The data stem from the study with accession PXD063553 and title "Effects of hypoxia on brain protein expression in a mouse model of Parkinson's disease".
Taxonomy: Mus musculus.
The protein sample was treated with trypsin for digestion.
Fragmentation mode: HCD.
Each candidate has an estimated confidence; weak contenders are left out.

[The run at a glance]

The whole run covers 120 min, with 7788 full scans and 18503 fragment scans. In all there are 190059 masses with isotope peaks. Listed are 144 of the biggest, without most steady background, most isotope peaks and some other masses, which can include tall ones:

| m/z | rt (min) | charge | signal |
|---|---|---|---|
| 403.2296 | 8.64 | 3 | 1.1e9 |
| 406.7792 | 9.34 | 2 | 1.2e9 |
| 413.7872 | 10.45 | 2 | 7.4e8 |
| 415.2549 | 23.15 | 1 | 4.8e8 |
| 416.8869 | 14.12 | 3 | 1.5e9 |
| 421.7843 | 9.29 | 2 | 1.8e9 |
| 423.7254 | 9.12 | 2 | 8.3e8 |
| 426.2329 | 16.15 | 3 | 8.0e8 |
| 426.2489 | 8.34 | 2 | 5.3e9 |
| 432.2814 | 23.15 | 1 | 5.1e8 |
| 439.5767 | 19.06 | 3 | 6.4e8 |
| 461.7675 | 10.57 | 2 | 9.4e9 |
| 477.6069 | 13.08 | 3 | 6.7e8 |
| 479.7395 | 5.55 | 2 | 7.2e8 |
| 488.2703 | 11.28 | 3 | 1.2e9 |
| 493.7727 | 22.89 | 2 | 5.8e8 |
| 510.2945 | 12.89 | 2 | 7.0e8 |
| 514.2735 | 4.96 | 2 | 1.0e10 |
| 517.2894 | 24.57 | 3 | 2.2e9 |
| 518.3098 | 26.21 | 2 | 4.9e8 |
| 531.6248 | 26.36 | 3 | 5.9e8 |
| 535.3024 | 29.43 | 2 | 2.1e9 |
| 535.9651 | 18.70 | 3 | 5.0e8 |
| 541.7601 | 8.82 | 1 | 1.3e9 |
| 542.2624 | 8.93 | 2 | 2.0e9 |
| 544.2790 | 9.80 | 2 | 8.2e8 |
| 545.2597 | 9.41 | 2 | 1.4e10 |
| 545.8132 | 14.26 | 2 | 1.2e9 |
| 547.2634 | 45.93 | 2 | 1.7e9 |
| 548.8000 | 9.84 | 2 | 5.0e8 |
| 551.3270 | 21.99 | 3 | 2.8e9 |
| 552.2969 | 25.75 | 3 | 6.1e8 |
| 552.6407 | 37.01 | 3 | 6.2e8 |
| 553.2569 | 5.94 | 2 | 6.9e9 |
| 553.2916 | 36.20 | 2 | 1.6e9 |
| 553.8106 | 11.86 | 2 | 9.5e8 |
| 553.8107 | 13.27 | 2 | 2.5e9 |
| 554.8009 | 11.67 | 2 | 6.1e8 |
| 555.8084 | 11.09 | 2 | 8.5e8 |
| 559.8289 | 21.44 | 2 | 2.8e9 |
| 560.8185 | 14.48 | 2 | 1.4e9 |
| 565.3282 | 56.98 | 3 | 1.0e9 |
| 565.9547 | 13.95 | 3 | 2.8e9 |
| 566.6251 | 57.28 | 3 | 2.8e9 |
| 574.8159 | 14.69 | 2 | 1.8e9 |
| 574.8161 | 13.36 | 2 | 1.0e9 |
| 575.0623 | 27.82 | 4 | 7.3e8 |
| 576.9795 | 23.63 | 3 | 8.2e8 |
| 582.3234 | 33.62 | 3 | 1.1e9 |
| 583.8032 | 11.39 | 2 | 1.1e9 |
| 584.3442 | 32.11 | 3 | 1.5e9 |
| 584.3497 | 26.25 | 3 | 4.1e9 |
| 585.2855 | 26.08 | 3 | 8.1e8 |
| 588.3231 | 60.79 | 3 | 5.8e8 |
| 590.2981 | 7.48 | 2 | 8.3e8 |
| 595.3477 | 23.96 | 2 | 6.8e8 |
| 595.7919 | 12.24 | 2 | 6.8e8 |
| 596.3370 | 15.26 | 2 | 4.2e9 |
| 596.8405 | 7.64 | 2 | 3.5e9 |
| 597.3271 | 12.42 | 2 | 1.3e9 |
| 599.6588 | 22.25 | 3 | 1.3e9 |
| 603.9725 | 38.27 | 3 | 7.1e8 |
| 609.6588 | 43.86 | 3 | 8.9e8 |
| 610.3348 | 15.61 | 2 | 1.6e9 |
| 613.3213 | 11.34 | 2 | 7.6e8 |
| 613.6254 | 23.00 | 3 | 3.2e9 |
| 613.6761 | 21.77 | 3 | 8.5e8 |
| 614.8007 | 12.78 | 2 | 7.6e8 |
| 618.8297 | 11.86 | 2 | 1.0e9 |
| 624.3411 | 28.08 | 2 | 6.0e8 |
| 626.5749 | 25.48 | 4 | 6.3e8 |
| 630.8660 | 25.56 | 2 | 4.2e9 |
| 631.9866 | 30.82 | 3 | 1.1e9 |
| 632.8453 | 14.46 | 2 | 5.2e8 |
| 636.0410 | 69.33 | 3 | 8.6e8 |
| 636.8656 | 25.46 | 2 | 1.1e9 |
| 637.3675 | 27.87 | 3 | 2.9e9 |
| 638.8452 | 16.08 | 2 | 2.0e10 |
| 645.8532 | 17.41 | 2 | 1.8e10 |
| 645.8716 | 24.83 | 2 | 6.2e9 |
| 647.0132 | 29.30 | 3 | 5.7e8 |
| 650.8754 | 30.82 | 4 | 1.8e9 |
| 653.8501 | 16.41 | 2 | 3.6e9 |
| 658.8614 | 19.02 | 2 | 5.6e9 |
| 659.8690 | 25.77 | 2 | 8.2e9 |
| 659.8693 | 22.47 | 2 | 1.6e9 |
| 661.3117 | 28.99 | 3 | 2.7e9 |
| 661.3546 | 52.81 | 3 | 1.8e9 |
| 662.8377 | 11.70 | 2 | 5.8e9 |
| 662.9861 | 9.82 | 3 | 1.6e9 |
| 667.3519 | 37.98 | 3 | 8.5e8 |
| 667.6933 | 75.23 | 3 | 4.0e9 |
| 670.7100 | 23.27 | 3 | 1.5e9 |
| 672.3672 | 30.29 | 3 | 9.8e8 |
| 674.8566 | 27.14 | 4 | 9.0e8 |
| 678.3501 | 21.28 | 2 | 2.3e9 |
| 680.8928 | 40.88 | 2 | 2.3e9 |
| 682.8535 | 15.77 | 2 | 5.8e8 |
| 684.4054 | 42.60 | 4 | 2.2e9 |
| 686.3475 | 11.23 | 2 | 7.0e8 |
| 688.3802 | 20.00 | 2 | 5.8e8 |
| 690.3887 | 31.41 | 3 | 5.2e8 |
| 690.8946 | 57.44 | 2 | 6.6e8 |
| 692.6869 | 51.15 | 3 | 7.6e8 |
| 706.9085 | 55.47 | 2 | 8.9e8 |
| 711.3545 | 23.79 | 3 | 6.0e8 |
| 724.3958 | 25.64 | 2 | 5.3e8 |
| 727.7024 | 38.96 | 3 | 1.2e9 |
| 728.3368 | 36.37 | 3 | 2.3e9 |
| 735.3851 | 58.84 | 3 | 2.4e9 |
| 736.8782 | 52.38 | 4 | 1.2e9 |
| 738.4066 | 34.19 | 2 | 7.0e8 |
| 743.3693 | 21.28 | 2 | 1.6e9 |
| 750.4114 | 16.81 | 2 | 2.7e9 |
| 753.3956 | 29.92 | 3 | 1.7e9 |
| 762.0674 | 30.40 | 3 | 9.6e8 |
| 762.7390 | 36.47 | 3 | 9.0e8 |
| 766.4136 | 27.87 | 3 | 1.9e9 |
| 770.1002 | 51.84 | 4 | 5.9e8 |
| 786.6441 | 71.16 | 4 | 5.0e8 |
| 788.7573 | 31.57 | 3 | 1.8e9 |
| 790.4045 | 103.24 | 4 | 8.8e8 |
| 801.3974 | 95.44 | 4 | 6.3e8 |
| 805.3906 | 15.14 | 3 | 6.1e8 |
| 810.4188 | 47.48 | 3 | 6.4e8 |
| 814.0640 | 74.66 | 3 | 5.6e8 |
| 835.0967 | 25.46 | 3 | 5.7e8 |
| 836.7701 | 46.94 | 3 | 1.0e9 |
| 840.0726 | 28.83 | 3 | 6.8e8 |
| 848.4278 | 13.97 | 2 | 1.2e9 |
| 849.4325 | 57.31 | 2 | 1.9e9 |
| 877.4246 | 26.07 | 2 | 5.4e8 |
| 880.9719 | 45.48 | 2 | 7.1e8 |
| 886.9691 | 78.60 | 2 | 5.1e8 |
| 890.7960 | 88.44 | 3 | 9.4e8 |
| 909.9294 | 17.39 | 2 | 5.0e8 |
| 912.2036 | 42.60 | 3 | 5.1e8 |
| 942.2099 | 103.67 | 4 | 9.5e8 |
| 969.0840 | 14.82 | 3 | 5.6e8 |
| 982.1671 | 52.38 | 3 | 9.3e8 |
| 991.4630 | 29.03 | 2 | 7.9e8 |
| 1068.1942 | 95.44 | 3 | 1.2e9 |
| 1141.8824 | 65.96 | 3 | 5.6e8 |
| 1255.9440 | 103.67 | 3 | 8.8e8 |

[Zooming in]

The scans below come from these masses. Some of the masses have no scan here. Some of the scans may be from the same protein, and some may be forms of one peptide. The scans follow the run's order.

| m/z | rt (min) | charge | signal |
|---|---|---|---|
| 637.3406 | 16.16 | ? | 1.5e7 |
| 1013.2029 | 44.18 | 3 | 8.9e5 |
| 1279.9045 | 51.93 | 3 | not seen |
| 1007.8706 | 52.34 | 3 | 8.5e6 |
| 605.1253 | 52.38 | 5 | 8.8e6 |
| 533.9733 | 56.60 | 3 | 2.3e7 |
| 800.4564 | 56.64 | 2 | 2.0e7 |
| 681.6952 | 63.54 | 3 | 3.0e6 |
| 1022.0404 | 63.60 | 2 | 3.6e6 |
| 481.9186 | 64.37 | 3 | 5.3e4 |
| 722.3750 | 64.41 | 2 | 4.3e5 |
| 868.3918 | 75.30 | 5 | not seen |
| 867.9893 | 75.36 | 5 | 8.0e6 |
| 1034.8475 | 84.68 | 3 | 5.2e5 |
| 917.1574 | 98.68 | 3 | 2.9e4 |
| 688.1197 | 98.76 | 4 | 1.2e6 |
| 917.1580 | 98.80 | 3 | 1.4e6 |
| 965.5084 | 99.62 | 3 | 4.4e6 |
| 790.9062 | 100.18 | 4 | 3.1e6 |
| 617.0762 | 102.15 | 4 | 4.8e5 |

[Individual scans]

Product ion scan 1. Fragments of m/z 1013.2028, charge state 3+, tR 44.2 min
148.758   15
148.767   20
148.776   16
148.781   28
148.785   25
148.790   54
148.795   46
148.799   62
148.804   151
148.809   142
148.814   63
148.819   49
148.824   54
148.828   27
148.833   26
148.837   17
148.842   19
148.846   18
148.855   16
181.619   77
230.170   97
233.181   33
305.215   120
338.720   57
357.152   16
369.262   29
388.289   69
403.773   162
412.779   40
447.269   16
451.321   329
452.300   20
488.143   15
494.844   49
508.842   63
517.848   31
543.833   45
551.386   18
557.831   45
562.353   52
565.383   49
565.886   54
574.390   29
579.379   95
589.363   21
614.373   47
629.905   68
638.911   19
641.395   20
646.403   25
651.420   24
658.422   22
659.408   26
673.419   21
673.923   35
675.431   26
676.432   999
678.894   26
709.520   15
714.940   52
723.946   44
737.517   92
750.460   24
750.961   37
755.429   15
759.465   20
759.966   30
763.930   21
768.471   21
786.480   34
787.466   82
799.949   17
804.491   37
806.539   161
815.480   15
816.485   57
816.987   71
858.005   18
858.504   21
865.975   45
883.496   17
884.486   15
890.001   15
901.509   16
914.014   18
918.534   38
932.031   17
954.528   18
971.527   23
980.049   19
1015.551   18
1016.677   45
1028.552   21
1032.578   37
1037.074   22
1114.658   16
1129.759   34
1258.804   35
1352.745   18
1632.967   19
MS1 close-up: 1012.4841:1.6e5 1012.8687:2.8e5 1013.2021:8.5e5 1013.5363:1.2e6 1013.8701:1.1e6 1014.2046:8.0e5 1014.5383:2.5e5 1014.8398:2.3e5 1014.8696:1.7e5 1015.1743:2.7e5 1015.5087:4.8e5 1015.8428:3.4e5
Ions assigned: y3 (676.432); y1 (451.321); b2-H3PO4++ (403.773); b2-H3PO4 (806.539); whole tag (305.215); y2 (579.379); b1 (737.517); y4-NH3 (787.466); b10-H3PO4++ isotope (816.987); b6-H3PO4++ (629.905); b4-H3PO4++ (508.842); y3++ (338.720); b10-H3PO4++ (816.485); b5-H3PO4++ isotope (565.886); y2-NH3 (562.353); b5-H3PO4++ (565.383); b5++ (614.373); b4-H3PO4 (1016.677); b4++ (557.831); b8-H3PO4++ (723.946); y5 (918.534); y4 (804.491); y6 (1032.578); b6-H3PO4 (1258.804); b7-H3PO4++ isotope (673.923); y4-H2O (786.480); b5-H3PO4 (1129.759); b9-H3PO4++ isotope (759.966); b1++ (369.262); b6++ (678.894); y3-NH3 (659.408); y3-H2O (658.422); b7-H3PO4++ (673.419); b8-H2O++ (763.930); b3-H3PO4++ (452.300); b9-H3PO4++ (759.465); y6-NH3 (1015.551); b12-H3PO4++ (954.528); b4 (1114.658); y5-NH3 (901.509); internal NNQ (357.152); a1 (709.520); b11-H3PO4++ (890.001)
Peptide matches:
- (+304.21)-K(+304.21)S(+79.97)PLIESTANM(+15.99)ENNQPQK(+304.21) - high

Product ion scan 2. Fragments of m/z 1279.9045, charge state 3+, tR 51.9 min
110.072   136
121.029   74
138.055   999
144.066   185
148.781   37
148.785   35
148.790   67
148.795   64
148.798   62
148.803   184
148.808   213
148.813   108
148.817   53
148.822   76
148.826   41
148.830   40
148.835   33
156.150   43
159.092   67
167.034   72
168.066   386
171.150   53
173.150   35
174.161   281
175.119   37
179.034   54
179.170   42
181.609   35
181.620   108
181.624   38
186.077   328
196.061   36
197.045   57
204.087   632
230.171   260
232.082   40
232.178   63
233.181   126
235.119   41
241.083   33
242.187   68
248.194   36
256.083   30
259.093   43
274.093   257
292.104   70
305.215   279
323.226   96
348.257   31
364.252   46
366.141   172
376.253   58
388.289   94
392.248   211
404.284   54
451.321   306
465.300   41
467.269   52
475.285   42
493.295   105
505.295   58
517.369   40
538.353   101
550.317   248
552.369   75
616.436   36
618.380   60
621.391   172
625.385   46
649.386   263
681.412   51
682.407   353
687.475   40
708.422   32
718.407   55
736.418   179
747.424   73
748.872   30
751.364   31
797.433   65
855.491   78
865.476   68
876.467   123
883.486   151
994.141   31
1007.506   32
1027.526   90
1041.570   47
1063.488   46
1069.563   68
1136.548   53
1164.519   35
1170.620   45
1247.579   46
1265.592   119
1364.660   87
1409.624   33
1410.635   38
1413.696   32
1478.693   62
Ions assigned: y4 (682.407); y1 (451.321); whole tag (305.215); b4 (649.386); b3 (550.317); b1 (392.248); b5 (736.418); a4 (621.391); b6 (883.486); b2 (493.295); y2 (538.353); y7 (1027.526); a6 (855.491); b6-H2O (865.476); b7 (1069.563); W immonium (159.092); y5 (797.433); b5-H2O (718.407); a7 (1041.570); y16-NH3++ (1063.488); y3 (625.385); a1 (364.252); b8 (1170.620); b2-H2O (475.285); a2 (465.300); b10 (1413.696); a5 (708.422)
Peptide matches:
- (+304.21)-STGVSFWTQDS(+79.97)DENEQERQSDTEDGSSK(+304.21) - low
- (+304.21)-STGVSFWTQDSDENEQERQS(+79.97)DTEDGSSK(+304.21) - low
Localization is not certain.

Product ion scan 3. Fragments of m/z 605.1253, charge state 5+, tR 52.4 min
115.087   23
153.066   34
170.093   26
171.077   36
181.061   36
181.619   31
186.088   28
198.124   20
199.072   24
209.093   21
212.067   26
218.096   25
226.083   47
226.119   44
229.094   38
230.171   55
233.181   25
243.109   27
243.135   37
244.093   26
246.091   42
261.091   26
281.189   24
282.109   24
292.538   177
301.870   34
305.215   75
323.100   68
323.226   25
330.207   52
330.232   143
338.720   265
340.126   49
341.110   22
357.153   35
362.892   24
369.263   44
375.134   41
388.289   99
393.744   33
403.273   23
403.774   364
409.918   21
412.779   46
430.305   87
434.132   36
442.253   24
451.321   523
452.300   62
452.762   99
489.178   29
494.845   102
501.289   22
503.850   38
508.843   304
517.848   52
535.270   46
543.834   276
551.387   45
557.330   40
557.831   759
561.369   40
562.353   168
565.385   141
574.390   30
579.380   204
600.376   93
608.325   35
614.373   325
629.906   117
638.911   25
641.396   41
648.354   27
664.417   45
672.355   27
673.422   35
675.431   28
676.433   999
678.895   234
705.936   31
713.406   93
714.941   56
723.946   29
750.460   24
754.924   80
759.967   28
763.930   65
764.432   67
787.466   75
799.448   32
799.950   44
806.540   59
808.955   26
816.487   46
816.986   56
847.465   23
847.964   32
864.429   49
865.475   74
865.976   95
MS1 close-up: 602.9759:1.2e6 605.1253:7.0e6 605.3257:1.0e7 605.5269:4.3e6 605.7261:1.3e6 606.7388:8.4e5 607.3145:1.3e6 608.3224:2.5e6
Against scan 1, this peptide measures about 16.00 Da lighter. Recurring here: that scan's b1++, b4++, b5++, b6++, y1, y2, y3 and y3++.
Ions assigned: y3 (676.433); b4++ (557.831); y1 (451.321); b2-H3PO4++ (403.774); b5++ (614.373); b4-H3PO4++ (508.843); y3++ (338.720); b6++ (678.895); y2 (579.380); y2-NH3 (562.353); b5-H3PO4++ (565.385); b6-H3PO4++ (629.906); b2++ (452.762); b10++ isotope (865.976); b7-H2O++ (713.406); y4-NH3 (787.466); whole tag (305.215); b10++ (865.475); b8-H2O++ isotope (764.432); b8-H2O++ (763.930); b3-H3PO4++ (452.300); b2-H3PO4 (806.540); b10-H3PO4++ isotope (816.986); y3-NH3++ (330.207); internal EN-H2O (226.083); b10-H3PO4++ (816.487); internal QP (226.119); b1++ (369.263); b9-H2O++ isotope (799.950); internal NM (246.091); internal NME (375.134); y2-H2O (561.369); internal NN (229.094); internal IE (243.135); internal NNQ (357.153); b7-H3PO4++ (673.422); b9-H2O++ (799.448); internal NMEN (489.178); b8-H3PO4++ (723.946); internal AN (186.088); internal NQ (243.109); internal EN (244.093); internal ME (261.091); internal NM-CO (218.096); b3++ (501.289); internal QP-CO (198.124)
Peptide matches:
- (+304.21)-K(+304.21)S(+79.97)PLIESTANMENNQPQK(+304.21) - high

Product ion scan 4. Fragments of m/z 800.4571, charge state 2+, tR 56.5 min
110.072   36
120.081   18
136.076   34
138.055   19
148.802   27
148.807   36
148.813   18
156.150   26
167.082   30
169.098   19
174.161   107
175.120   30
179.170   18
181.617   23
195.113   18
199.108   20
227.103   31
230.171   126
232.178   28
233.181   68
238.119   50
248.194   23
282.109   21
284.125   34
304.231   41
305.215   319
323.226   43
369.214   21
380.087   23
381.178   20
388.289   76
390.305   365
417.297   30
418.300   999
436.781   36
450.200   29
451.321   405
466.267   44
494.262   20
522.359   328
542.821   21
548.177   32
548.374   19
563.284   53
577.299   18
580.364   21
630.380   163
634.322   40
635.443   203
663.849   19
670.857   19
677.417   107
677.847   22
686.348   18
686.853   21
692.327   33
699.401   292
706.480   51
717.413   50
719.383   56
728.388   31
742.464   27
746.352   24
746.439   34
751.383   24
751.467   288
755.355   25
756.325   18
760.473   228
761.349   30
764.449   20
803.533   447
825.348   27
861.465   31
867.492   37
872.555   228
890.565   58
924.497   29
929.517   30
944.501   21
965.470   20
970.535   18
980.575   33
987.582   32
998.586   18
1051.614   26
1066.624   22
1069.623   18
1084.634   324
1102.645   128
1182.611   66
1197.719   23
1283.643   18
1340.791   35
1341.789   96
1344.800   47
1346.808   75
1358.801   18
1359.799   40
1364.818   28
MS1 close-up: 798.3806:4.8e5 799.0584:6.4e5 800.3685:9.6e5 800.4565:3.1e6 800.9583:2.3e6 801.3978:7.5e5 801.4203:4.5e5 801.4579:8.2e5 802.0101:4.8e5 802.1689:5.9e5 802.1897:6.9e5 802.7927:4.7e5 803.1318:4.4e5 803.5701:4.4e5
Ions assigned: b1 (418.300); y5 (803.533); y1 (451.321); a1 (390.305); y2 (522.359); y8-H3PO4 (1084.634); whole tag (305.215); b4-H3PO4 (699.401); parent-H3PO4++ (751.467); y6-H3PO4 (872.555); y3 (635.443); b3 (630.380); y8 (1182.611); y4 (706.480); b6-H3PO4 (867.492); y6-H3PO4++ (436.781); b7-H3PO4 (980.575); internal PDS(+79.97)PA (548.177); y7-H3PO4 (987.582); b8-H3PO4 (1051.614); internal PDS(+79.97) (380.087); y8-H3PO4++ (542.821); b6 (965.470); internal PA (169.098); y6 (970.535)
Peptide matches:
- (+304.21)-LPDS(+79.97)PALAK(+304.21) - high

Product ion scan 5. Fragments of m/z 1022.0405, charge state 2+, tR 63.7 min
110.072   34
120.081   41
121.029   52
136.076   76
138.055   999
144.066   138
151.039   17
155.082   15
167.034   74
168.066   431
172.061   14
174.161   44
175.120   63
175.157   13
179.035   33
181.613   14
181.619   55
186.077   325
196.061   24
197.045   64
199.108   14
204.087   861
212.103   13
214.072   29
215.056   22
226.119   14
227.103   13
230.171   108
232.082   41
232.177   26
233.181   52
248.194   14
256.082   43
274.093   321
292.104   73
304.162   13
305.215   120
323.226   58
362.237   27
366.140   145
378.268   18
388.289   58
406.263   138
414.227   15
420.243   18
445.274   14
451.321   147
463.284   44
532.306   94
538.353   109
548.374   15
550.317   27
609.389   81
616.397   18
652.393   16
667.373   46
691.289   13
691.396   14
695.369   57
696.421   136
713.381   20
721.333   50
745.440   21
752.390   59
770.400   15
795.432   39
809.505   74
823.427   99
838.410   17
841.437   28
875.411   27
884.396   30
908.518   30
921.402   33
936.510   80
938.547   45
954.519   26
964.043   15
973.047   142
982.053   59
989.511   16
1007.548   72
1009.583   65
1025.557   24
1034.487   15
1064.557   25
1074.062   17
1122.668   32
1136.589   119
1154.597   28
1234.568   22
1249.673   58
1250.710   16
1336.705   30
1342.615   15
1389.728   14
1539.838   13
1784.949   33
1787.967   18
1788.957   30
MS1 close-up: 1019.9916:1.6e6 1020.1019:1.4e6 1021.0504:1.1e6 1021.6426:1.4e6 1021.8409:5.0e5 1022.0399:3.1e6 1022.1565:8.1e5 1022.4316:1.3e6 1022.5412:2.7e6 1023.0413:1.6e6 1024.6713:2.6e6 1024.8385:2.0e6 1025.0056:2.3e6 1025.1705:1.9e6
Ions assigned: y1 (451.321); parent-H3PO4++ (973.047); b1 (406.263); y4 (696.421); whole tag (305.215); b9-H3PO4 (1136.589); y2 (538.353); b6-H3PO4 (823.427); b3-H3PO4 (532.306); y3 (609.389); b7-H3PO4 (936.510); Y immonium (136.076); y5 (809.505); b8-H3PO4 (1007.548); y7 (1009.583); b5-H3PO4 (752.390); b10-H3PO4 (1249.673); b4-H3PO4 (695.369); y6 (938.547); b2 (463.284); b6 (921.402); y8 (1122.668); b11-H3PO4 (1336.705); b9 (1234.568); a1 (378.268); b7 (1034.487); b2-H2O (445.274); y13-H3PO4 (1539.838)
Peptide matches:
- (+304.21)-TGS(+79.97)YGALAEISASK(+304.21) - high

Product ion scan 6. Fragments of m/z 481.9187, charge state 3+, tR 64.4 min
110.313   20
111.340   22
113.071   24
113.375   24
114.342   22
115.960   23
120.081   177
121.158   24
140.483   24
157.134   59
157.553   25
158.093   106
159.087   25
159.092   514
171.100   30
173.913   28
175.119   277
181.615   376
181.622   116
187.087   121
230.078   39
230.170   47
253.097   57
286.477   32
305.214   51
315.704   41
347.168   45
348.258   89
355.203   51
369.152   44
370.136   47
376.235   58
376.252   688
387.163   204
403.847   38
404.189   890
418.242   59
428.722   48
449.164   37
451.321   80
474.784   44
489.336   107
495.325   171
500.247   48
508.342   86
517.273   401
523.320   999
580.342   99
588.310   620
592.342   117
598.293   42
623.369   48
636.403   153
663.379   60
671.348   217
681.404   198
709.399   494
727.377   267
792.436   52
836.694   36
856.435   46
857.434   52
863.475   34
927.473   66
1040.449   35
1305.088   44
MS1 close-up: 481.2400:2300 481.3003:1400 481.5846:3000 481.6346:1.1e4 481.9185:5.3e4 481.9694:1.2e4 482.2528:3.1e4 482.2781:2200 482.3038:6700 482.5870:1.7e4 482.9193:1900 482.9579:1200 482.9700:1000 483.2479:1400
Ions assigned: b2 (523.320); y4 (404.189); b1 (376.252); y6 (588.310); W immonium (159.092); b3 (709.399); y5 (517.273); y1 (175.119); y7-CH4SO (671.348); y4-NH3 (387.163); a3 (681.404); F immonium (120.081); a2 (495.325); y1-NH3 (158.093); a1 (348.258); b5 (927.473); b4-CH4SO (792.436); whole tag (305.214); y5-NH3 (500.247); b4 (856.435); y3 (347.168); internal GGD (230.078); b5-CH4SO (863.475)
Peptide matches:
- (+304.21)-AFWM(+15.99)AIGGDR - high

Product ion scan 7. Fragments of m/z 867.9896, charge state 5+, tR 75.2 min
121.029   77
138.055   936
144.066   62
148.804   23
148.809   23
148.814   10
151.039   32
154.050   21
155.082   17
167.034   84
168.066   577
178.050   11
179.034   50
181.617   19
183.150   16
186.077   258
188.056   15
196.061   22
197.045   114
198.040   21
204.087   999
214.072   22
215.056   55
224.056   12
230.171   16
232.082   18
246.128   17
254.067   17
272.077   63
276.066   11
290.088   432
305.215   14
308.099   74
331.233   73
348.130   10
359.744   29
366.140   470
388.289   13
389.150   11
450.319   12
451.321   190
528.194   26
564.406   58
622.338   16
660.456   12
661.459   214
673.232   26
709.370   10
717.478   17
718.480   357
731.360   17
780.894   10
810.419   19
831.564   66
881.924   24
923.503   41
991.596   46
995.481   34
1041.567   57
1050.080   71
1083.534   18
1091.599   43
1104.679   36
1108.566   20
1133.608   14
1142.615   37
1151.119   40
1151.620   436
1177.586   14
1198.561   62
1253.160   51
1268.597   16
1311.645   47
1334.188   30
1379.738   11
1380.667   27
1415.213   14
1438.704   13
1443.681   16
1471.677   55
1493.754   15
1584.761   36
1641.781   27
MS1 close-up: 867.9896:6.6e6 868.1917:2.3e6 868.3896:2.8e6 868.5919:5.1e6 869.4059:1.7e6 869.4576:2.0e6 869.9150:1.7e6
Ions assigned: HexNAc (204.087); HexNAc fragment (138.055); HexNAc-2H2O (168.066); HexHexNAc (366.140); Y1++ (1151.620); NeuGc-H2O (290.088); y4 (718.480); HexNAc-H2O (186.077); y3 (661.459); y1 (451.321); NeuGc (308.099); y3++ (331.233); Y0++ (1050.080); y5 (831.564); HexNAc fragment (144.066); y2 (564.406); Y2++ (1253.160); y6 (991.596); y7 (1104.679); b6 (995.481); Y3++ (1334.188); y4++ (359.744); Hex2HexNAc (528.194); b7 (1108.566); internal GP (155.082); b8 (1268.597); whole tag (305.215); Y4++ (1415.213); b10 (1438.704); internal C(+57.02)D (276.066); y9 (1379.738); internal LC(+57.02)D (389.150)
Peptide matches:
- (+304.21)-N(+2236.76)STLC(+57.02)DLC(+57.02)IGPLK(+304.21) - fairly high

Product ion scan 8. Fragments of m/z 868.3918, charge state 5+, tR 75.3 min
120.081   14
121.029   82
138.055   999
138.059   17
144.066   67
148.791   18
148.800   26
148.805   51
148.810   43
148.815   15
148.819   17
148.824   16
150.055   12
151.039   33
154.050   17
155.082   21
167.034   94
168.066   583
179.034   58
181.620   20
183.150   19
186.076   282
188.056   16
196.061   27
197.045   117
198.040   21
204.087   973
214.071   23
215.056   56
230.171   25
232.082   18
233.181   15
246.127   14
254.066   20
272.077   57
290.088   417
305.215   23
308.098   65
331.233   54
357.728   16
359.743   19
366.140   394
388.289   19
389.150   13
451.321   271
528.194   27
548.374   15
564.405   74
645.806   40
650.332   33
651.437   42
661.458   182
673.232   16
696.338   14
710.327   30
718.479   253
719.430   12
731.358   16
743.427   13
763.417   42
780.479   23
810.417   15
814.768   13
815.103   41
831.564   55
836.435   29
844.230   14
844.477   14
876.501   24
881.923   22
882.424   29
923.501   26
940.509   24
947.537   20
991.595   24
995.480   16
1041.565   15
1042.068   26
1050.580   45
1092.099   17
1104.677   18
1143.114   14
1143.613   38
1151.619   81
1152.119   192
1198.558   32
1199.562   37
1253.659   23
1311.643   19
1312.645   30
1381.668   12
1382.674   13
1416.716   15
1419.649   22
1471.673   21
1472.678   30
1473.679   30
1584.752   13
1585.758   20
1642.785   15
Ions assigned: no ion series assigned
Peptide matches: no confident match

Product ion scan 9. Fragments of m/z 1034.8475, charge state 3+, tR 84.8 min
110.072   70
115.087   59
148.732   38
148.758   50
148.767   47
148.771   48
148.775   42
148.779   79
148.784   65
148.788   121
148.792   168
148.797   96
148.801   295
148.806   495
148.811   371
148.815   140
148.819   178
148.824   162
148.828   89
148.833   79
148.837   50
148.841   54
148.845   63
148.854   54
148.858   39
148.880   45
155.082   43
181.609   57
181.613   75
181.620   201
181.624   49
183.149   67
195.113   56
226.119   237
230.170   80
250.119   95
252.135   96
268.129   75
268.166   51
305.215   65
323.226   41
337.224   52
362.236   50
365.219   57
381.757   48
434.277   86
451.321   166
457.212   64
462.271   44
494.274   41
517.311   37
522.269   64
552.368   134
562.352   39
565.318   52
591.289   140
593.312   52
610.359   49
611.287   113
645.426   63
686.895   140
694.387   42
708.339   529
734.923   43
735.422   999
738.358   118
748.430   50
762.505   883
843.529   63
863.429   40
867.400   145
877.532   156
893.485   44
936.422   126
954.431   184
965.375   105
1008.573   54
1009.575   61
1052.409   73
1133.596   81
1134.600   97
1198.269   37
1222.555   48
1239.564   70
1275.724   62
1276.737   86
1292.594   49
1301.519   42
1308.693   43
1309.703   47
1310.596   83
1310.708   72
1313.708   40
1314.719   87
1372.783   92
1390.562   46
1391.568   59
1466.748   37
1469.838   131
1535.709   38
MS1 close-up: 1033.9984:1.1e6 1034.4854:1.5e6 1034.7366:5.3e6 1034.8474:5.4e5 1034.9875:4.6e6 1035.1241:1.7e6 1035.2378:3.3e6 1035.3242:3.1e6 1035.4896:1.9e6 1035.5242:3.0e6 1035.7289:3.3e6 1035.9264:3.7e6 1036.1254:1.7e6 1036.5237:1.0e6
Ions assigned: y11++ (735.422); y4 (762.505); b6-H3PO4 (954.431); y1 (451.321); y5 (877.532); b5-H3PO4 (867.400); b3-H3PO4 (591.289); y10++ (686.895); y2 (552.368); y11 (1469.838); b4-H3PO4 (738.358); internal PGPLMD (611.287); b5 (965.375); internal PPG (252.135); y10 (1372.783); y9 isotope (1276.737); b10-H3PO4 (1310.596); b6 (1052.409); b9-H3PO4 (1239.564); whole tag (305.215); internal PLMD (457.212); b2 (522.269); y9 (1275.724); y6 isotope (1009.575); b10-H2O isotope (1391.568); internal PGPL (365.219); y6 (1008.573); internal PPGPLM (593.312); internal GPL (268.166); b1 (362.236); y4++ (381.757); b10-H2O (1390.562); internal PPGPL (462.271); a2 (494.274); b12-H3PO4 (1535.709)
Peptide matches:
- (+304.21)-GC(+57.02)S(+79.97)FESPSTAPQPPGPLMDPLTK(+304.21) - high

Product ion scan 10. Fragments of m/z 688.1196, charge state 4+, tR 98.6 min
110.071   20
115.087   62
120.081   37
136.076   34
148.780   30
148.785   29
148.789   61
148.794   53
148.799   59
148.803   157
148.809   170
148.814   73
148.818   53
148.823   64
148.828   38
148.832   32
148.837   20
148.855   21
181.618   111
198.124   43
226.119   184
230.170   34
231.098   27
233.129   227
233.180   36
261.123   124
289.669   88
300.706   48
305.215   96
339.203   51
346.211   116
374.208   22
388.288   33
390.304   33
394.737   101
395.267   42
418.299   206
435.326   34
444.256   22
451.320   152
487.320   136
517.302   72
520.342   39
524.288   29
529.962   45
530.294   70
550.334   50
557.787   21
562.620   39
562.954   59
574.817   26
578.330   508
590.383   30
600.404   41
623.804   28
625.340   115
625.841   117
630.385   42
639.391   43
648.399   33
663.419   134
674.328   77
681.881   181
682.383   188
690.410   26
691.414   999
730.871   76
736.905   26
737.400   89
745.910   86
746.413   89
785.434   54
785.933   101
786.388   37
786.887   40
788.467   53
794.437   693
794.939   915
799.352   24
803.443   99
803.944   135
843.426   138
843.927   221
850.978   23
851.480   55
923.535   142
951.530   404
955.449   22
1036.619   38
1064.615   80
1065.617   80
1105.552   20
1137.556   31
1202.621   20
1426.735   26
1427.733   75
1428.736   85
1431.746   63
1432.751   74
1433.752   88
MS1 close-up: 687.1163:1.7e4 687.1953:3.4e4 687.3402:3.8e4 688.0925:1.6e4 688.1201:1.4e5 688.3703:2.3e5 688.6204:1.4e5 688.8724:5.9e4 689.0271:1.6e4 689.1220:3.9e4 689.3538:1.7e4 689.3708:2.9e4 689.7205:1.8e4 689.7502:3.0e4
Ions assigned: b3 (691.414); y11-H3PO4++ isotope (794.939); y11-H3PO4++ (794.437); b2 (578.330); b5 (951.530); internal PY-CO (233.129); y11++ isotope (843.927); b1 (418.299); y9-H3PO4++ isotope (682.383); internal PQ (226.119); y9-H3PO4++ (681.881); y1 (451.320); a5 (923.535); y11++ (843.426); a3 (663.419); internal PY (261.123); y8-H3PO4++ isotope (625.841); y8-H3PO4++ (625.340); whole tag (305.215); y10-H3PO4++ isotope (746.413); y10-H3PO4++ (745.910); b6 isotope (1065.617); b6 (1064.615); y8++ (674.328); y9++ (730.871); y6-H3PO4++ (517.302); y11+++ isotope (562.954); b4 (788.467); internal IPQ (339.203); a2 (550.334); internal PQ-CO (198.124); y4-H3PO4++ (395.267); y10-NH3++ isotope (786.887); y11+++ (562.620); y2-H3PO4 (520.342); a6 (1036.619); y10-NH3++ (786.388); Y immonium (136.076); a1 (390.304); y7++ (623.804); y7-H3PO4++ (574.817); y12-H3PO4++ (850.978); y4++ (444.256); internal LPY (374.208)
Peptide matches:
- (+304.21)-LC(+57.02)LPYIPQLTDEDRLS(+79.97)K(+304.21) - high

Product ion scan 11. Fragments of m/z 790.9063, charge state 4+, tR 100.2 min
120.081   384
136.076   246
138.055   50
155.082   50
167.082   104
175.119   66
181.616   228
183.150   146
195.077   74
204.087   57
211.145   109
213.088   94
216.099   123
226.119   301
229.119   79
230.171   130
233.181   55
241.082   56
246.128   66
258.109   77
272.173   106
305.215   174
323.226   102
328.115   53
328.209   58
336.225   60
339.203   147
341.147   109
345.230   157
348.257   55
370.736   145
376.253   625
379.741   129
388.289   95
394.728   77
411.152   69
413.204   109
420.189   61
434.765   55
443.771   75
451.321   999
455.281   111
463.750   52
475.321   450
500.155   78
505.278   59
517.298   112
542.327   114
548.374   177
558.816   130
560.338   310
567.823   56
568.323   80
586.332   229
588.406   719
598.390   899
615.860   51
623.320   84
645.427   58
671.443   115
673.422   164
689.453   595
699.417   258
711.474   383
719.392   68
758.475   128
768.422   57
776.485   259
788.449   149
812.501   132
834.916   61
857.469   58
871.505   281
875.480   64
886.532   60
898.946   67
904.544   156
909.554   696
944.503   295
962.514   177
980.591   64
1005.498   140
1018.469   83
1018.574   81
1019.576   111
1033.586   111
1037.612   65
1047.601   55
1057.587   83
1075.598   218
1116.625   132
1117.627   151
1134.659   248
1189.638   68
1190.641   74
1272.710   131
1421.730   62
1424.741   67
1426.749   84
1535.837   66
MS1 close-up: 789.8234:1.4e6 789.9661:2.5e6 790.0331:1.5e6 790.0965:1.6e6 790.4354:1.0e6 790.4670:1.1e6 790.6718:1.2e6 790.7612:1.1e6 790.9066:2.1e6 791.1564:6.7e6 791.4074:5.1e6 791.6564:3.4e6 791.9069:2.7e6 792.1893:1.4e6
Ions assigned: y1 (451.321); y2 (598.390); b3 (588.406); b1 (376.253); b4 (689.453); b2 (475.321); F immonium (120.081); y3 (711.474); y4 (871.505); b5 (776.485); whole tag (305.215); b6 (904.544); b8-H2O isotope (1117.627); b8-H2O (1116.625); b5-H2O (758.475); internal SQ (216.099); b4-H2O (671.443); b7 (1033.586); y5 (1018.574); internal QE (258.109); y7 isotope (1190.641); y7 (1189.638); internal TGNF (420.189); b6-H2O (886.532); a1 (348.257)
Peptide matches:
- (+304.21)-AVLTSQETLFGGSDC(+57.02)TGNFC(+57.02)LFK(+304.21) - high

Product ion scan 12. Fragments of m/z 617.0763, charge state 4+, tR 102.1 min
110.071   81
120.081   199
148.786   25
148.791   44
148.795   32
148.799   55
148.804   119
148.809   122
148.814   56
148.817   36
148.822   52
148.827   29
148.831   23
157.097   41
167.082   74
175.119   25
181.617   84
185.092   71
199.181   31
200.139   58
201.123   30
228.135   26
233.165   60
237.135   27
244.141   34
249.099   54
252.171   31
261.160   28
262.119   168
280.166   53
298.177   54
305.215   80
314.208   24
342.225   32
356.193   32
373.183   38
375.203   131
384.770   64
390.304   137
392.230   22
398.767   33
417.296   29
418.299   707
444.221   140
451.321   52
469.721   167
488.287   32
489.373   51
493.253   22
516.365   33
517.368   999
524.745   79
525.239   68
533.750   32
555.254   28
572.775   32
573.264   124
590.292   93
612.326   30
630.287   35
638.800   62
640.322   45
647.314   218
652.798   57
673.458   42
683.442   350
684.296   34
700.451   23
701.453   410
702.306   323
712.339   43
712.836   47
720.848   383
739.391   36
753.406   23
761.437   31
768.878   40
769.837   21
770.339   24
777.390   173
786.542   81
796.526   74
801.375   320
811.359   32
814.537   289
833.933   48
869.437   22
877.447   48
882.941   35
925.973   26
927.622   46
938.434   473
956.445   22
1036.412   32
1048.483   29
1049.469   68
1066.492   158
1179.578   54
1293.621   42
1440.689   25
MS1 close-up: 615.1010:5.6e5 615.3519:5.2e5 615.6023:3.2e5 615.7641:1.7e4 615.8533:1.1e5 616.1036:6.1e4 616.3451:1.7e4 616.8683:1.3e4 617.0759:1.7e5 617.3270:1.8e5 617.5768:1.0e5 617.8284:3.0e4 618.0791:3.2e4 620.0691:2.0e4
Ions assigned: b2 (517.368); b1 (418.299); y8-H3PO4 (938.434); b4 (701.453); y12-H3PO4++ (720.848); b4-H2O (683.442); y6-H3PO4 (702.306); y7-H3PO4 (801.375); b5 (814.537); y11-H3PO4++ (647.314); F immonium (120.081); y13-H3PO4++ (777.390); internal FN (262.119); y8-H3PO4++ (469.721); y9-H3PO4 (1066.492); y4-H3PO4 (444.221); a1 (390.304); internal LFN (375.203); y5-H3PO4 (573.264); y10-H3PO4++ (590.292); a5 (786.542); H immonium (110.071); whole tag (305.215); internal PS-H2O (167.082); b5-H2O (796.526); internal PS (185.092); internal LF-CO (233.165); internal NL-CO (200.139); y10-H3PO4 (1179.578); internal PSL (298.177); internal PSL-H2O (280.166); a2 (489.373); y14-H3PO4++ (833.933); y15-H3PO4++ (877.447); b6 (927.622); a4 (673.458); y11-H3PO4 (1293.621); internal PS-CO (157.097); y3-H3PO4 (373.183); y2-H3PO4 (244.141); y9-H3PO4++ (533.750); y8 (1036.412); internal NLQ (356.193); internal LLFN (488.287); internal SL (201.123); internal LF (261.160); internal HV (237.135); y16-H3PO4++ (925.973); internal NL (228.135); y1 (175.119); y12-H3PO4 (1440.689); y12++ isotope (770.339); internal SLL (314.208); internal NLQH (493.253); y12++ (769.837)
Peptide matches:
- (+304.21)-IVPSLLFNLQHVEEAES(+79.97)R - high

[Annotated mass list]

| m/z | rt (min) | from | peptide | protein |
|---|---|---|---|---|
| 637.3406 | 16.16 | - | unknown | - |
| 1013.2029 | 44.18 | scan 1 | (+304.21)-K(+304.21)S(+79.97)PLIESTANM(+15.99)ENNQPQK(+304.21) | Ppp1r12a |
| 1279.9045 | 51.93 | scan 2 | (+304.21)-STGVSFWTQDS(+79.97)DENEQERQSDTEDGSSK(+304.21) (site uncertain) | Ppp1r12a |
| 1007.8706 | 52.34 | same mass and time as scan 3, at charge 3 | (+304.21)-K(+304.21)S(+79.97)PLIESTANMENNQPQK(+304.21) | Ppp1r12a |
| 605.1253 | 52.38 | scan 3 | (+304.21)-K(+304.21)S(+79.97)PLIESTANMENNQPQK(+304.21) | Ppp1r12a |
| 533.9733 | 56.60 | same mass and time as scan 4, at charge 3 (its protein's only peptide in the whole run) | (+304.21)-LPDS(+79.97)PALAK(+304.21) | Stim1 (rests on one peptide) |
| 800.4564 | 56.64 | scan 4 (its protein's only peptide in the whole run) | (+304.21)-LPDS(+79.97)PALAK(+304.21) | Stim1 (rests on one peptide) |
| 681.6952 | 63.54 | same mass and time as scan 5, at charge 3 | (+304.21)-TGS(+79.97)YGALAEISASK(+304.21) | Ppp1r12a |
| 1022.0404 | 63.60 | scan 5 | (+304.21)-TGS(+79.97)YGALAEISASK(+304.21) | Ppp1r12a |
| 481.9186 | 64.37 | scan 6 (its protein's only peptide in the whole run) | (+304.21)-AFWM(+15.99)AIGGDR | Aagab (rests on one peptide) |
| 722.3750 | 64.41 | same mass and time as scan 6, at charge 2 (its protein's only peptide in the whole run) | (+304.21)-AFWM(+15.99)AIGGDR | Aagab (rests on one peptide) |
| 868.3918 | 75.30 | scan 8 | unknown | - |
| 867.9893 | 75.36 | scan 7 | (+304.21)-N(+2236.76)STLC(+57.02)DLC(+57.02)IGPLK(+304.21) | Tf |
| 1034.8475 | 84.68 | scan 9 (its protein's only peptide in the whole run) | (+304.21)-GC(+57.02)S(+79.97)FESPSTAPQPPGPLMDPLTK(+304.21) | Garnl3 (rests on one peptide) |
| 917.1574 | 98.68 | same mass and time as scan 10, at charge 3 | (+304.21)-LC(+57.02)LPYIPQLTDEDRLS(+79.97)K(+304.21) | Efr3b |
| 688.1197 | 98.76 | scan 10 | (+304.21)-LC(+57.02)LPYIPQLTDEDRLS(+79.97)K(+304.21) | Efr3b |
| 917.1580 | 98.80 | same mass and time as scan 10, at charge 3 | (+304.21)-LC(+57.02)LPYIPQLTDEDRLS(+79.97)K(+304.21) | Efr3b |
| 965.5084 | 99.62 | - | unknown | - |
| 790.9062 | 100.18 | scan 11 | (+304.21)-AVLTSQETLFGGSDC(+57.02)TGNFC(+57.02)LFK(+304.21) | Tf |
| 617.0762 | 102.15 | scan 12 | (+304.21)-IVPSLLFNLQHVEEAES(+79.97)R | Efr3b |

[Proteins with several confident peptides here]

- Scans 1, 2, 3 and 5: 3 peptides of Protein phosphatase 1 regulatory subunit 12A (Ppp1r12a, Q9DBR7). These scans cover residues 298-315, 443-456 and 851-878 of its 1029 residues.
- Scans 7 and 11: 2 peptides of Serotransferrin (Tf, Q921I1). These scans cover residues 513-525 and 619-641 of its 697 residues.
- Scans 10 and 12: 2 peptides of Protein EFR3 homolog B (Efr3b, Q6ZQ18). These scans cover residues 196-213 and 674-690 of its 817 residues.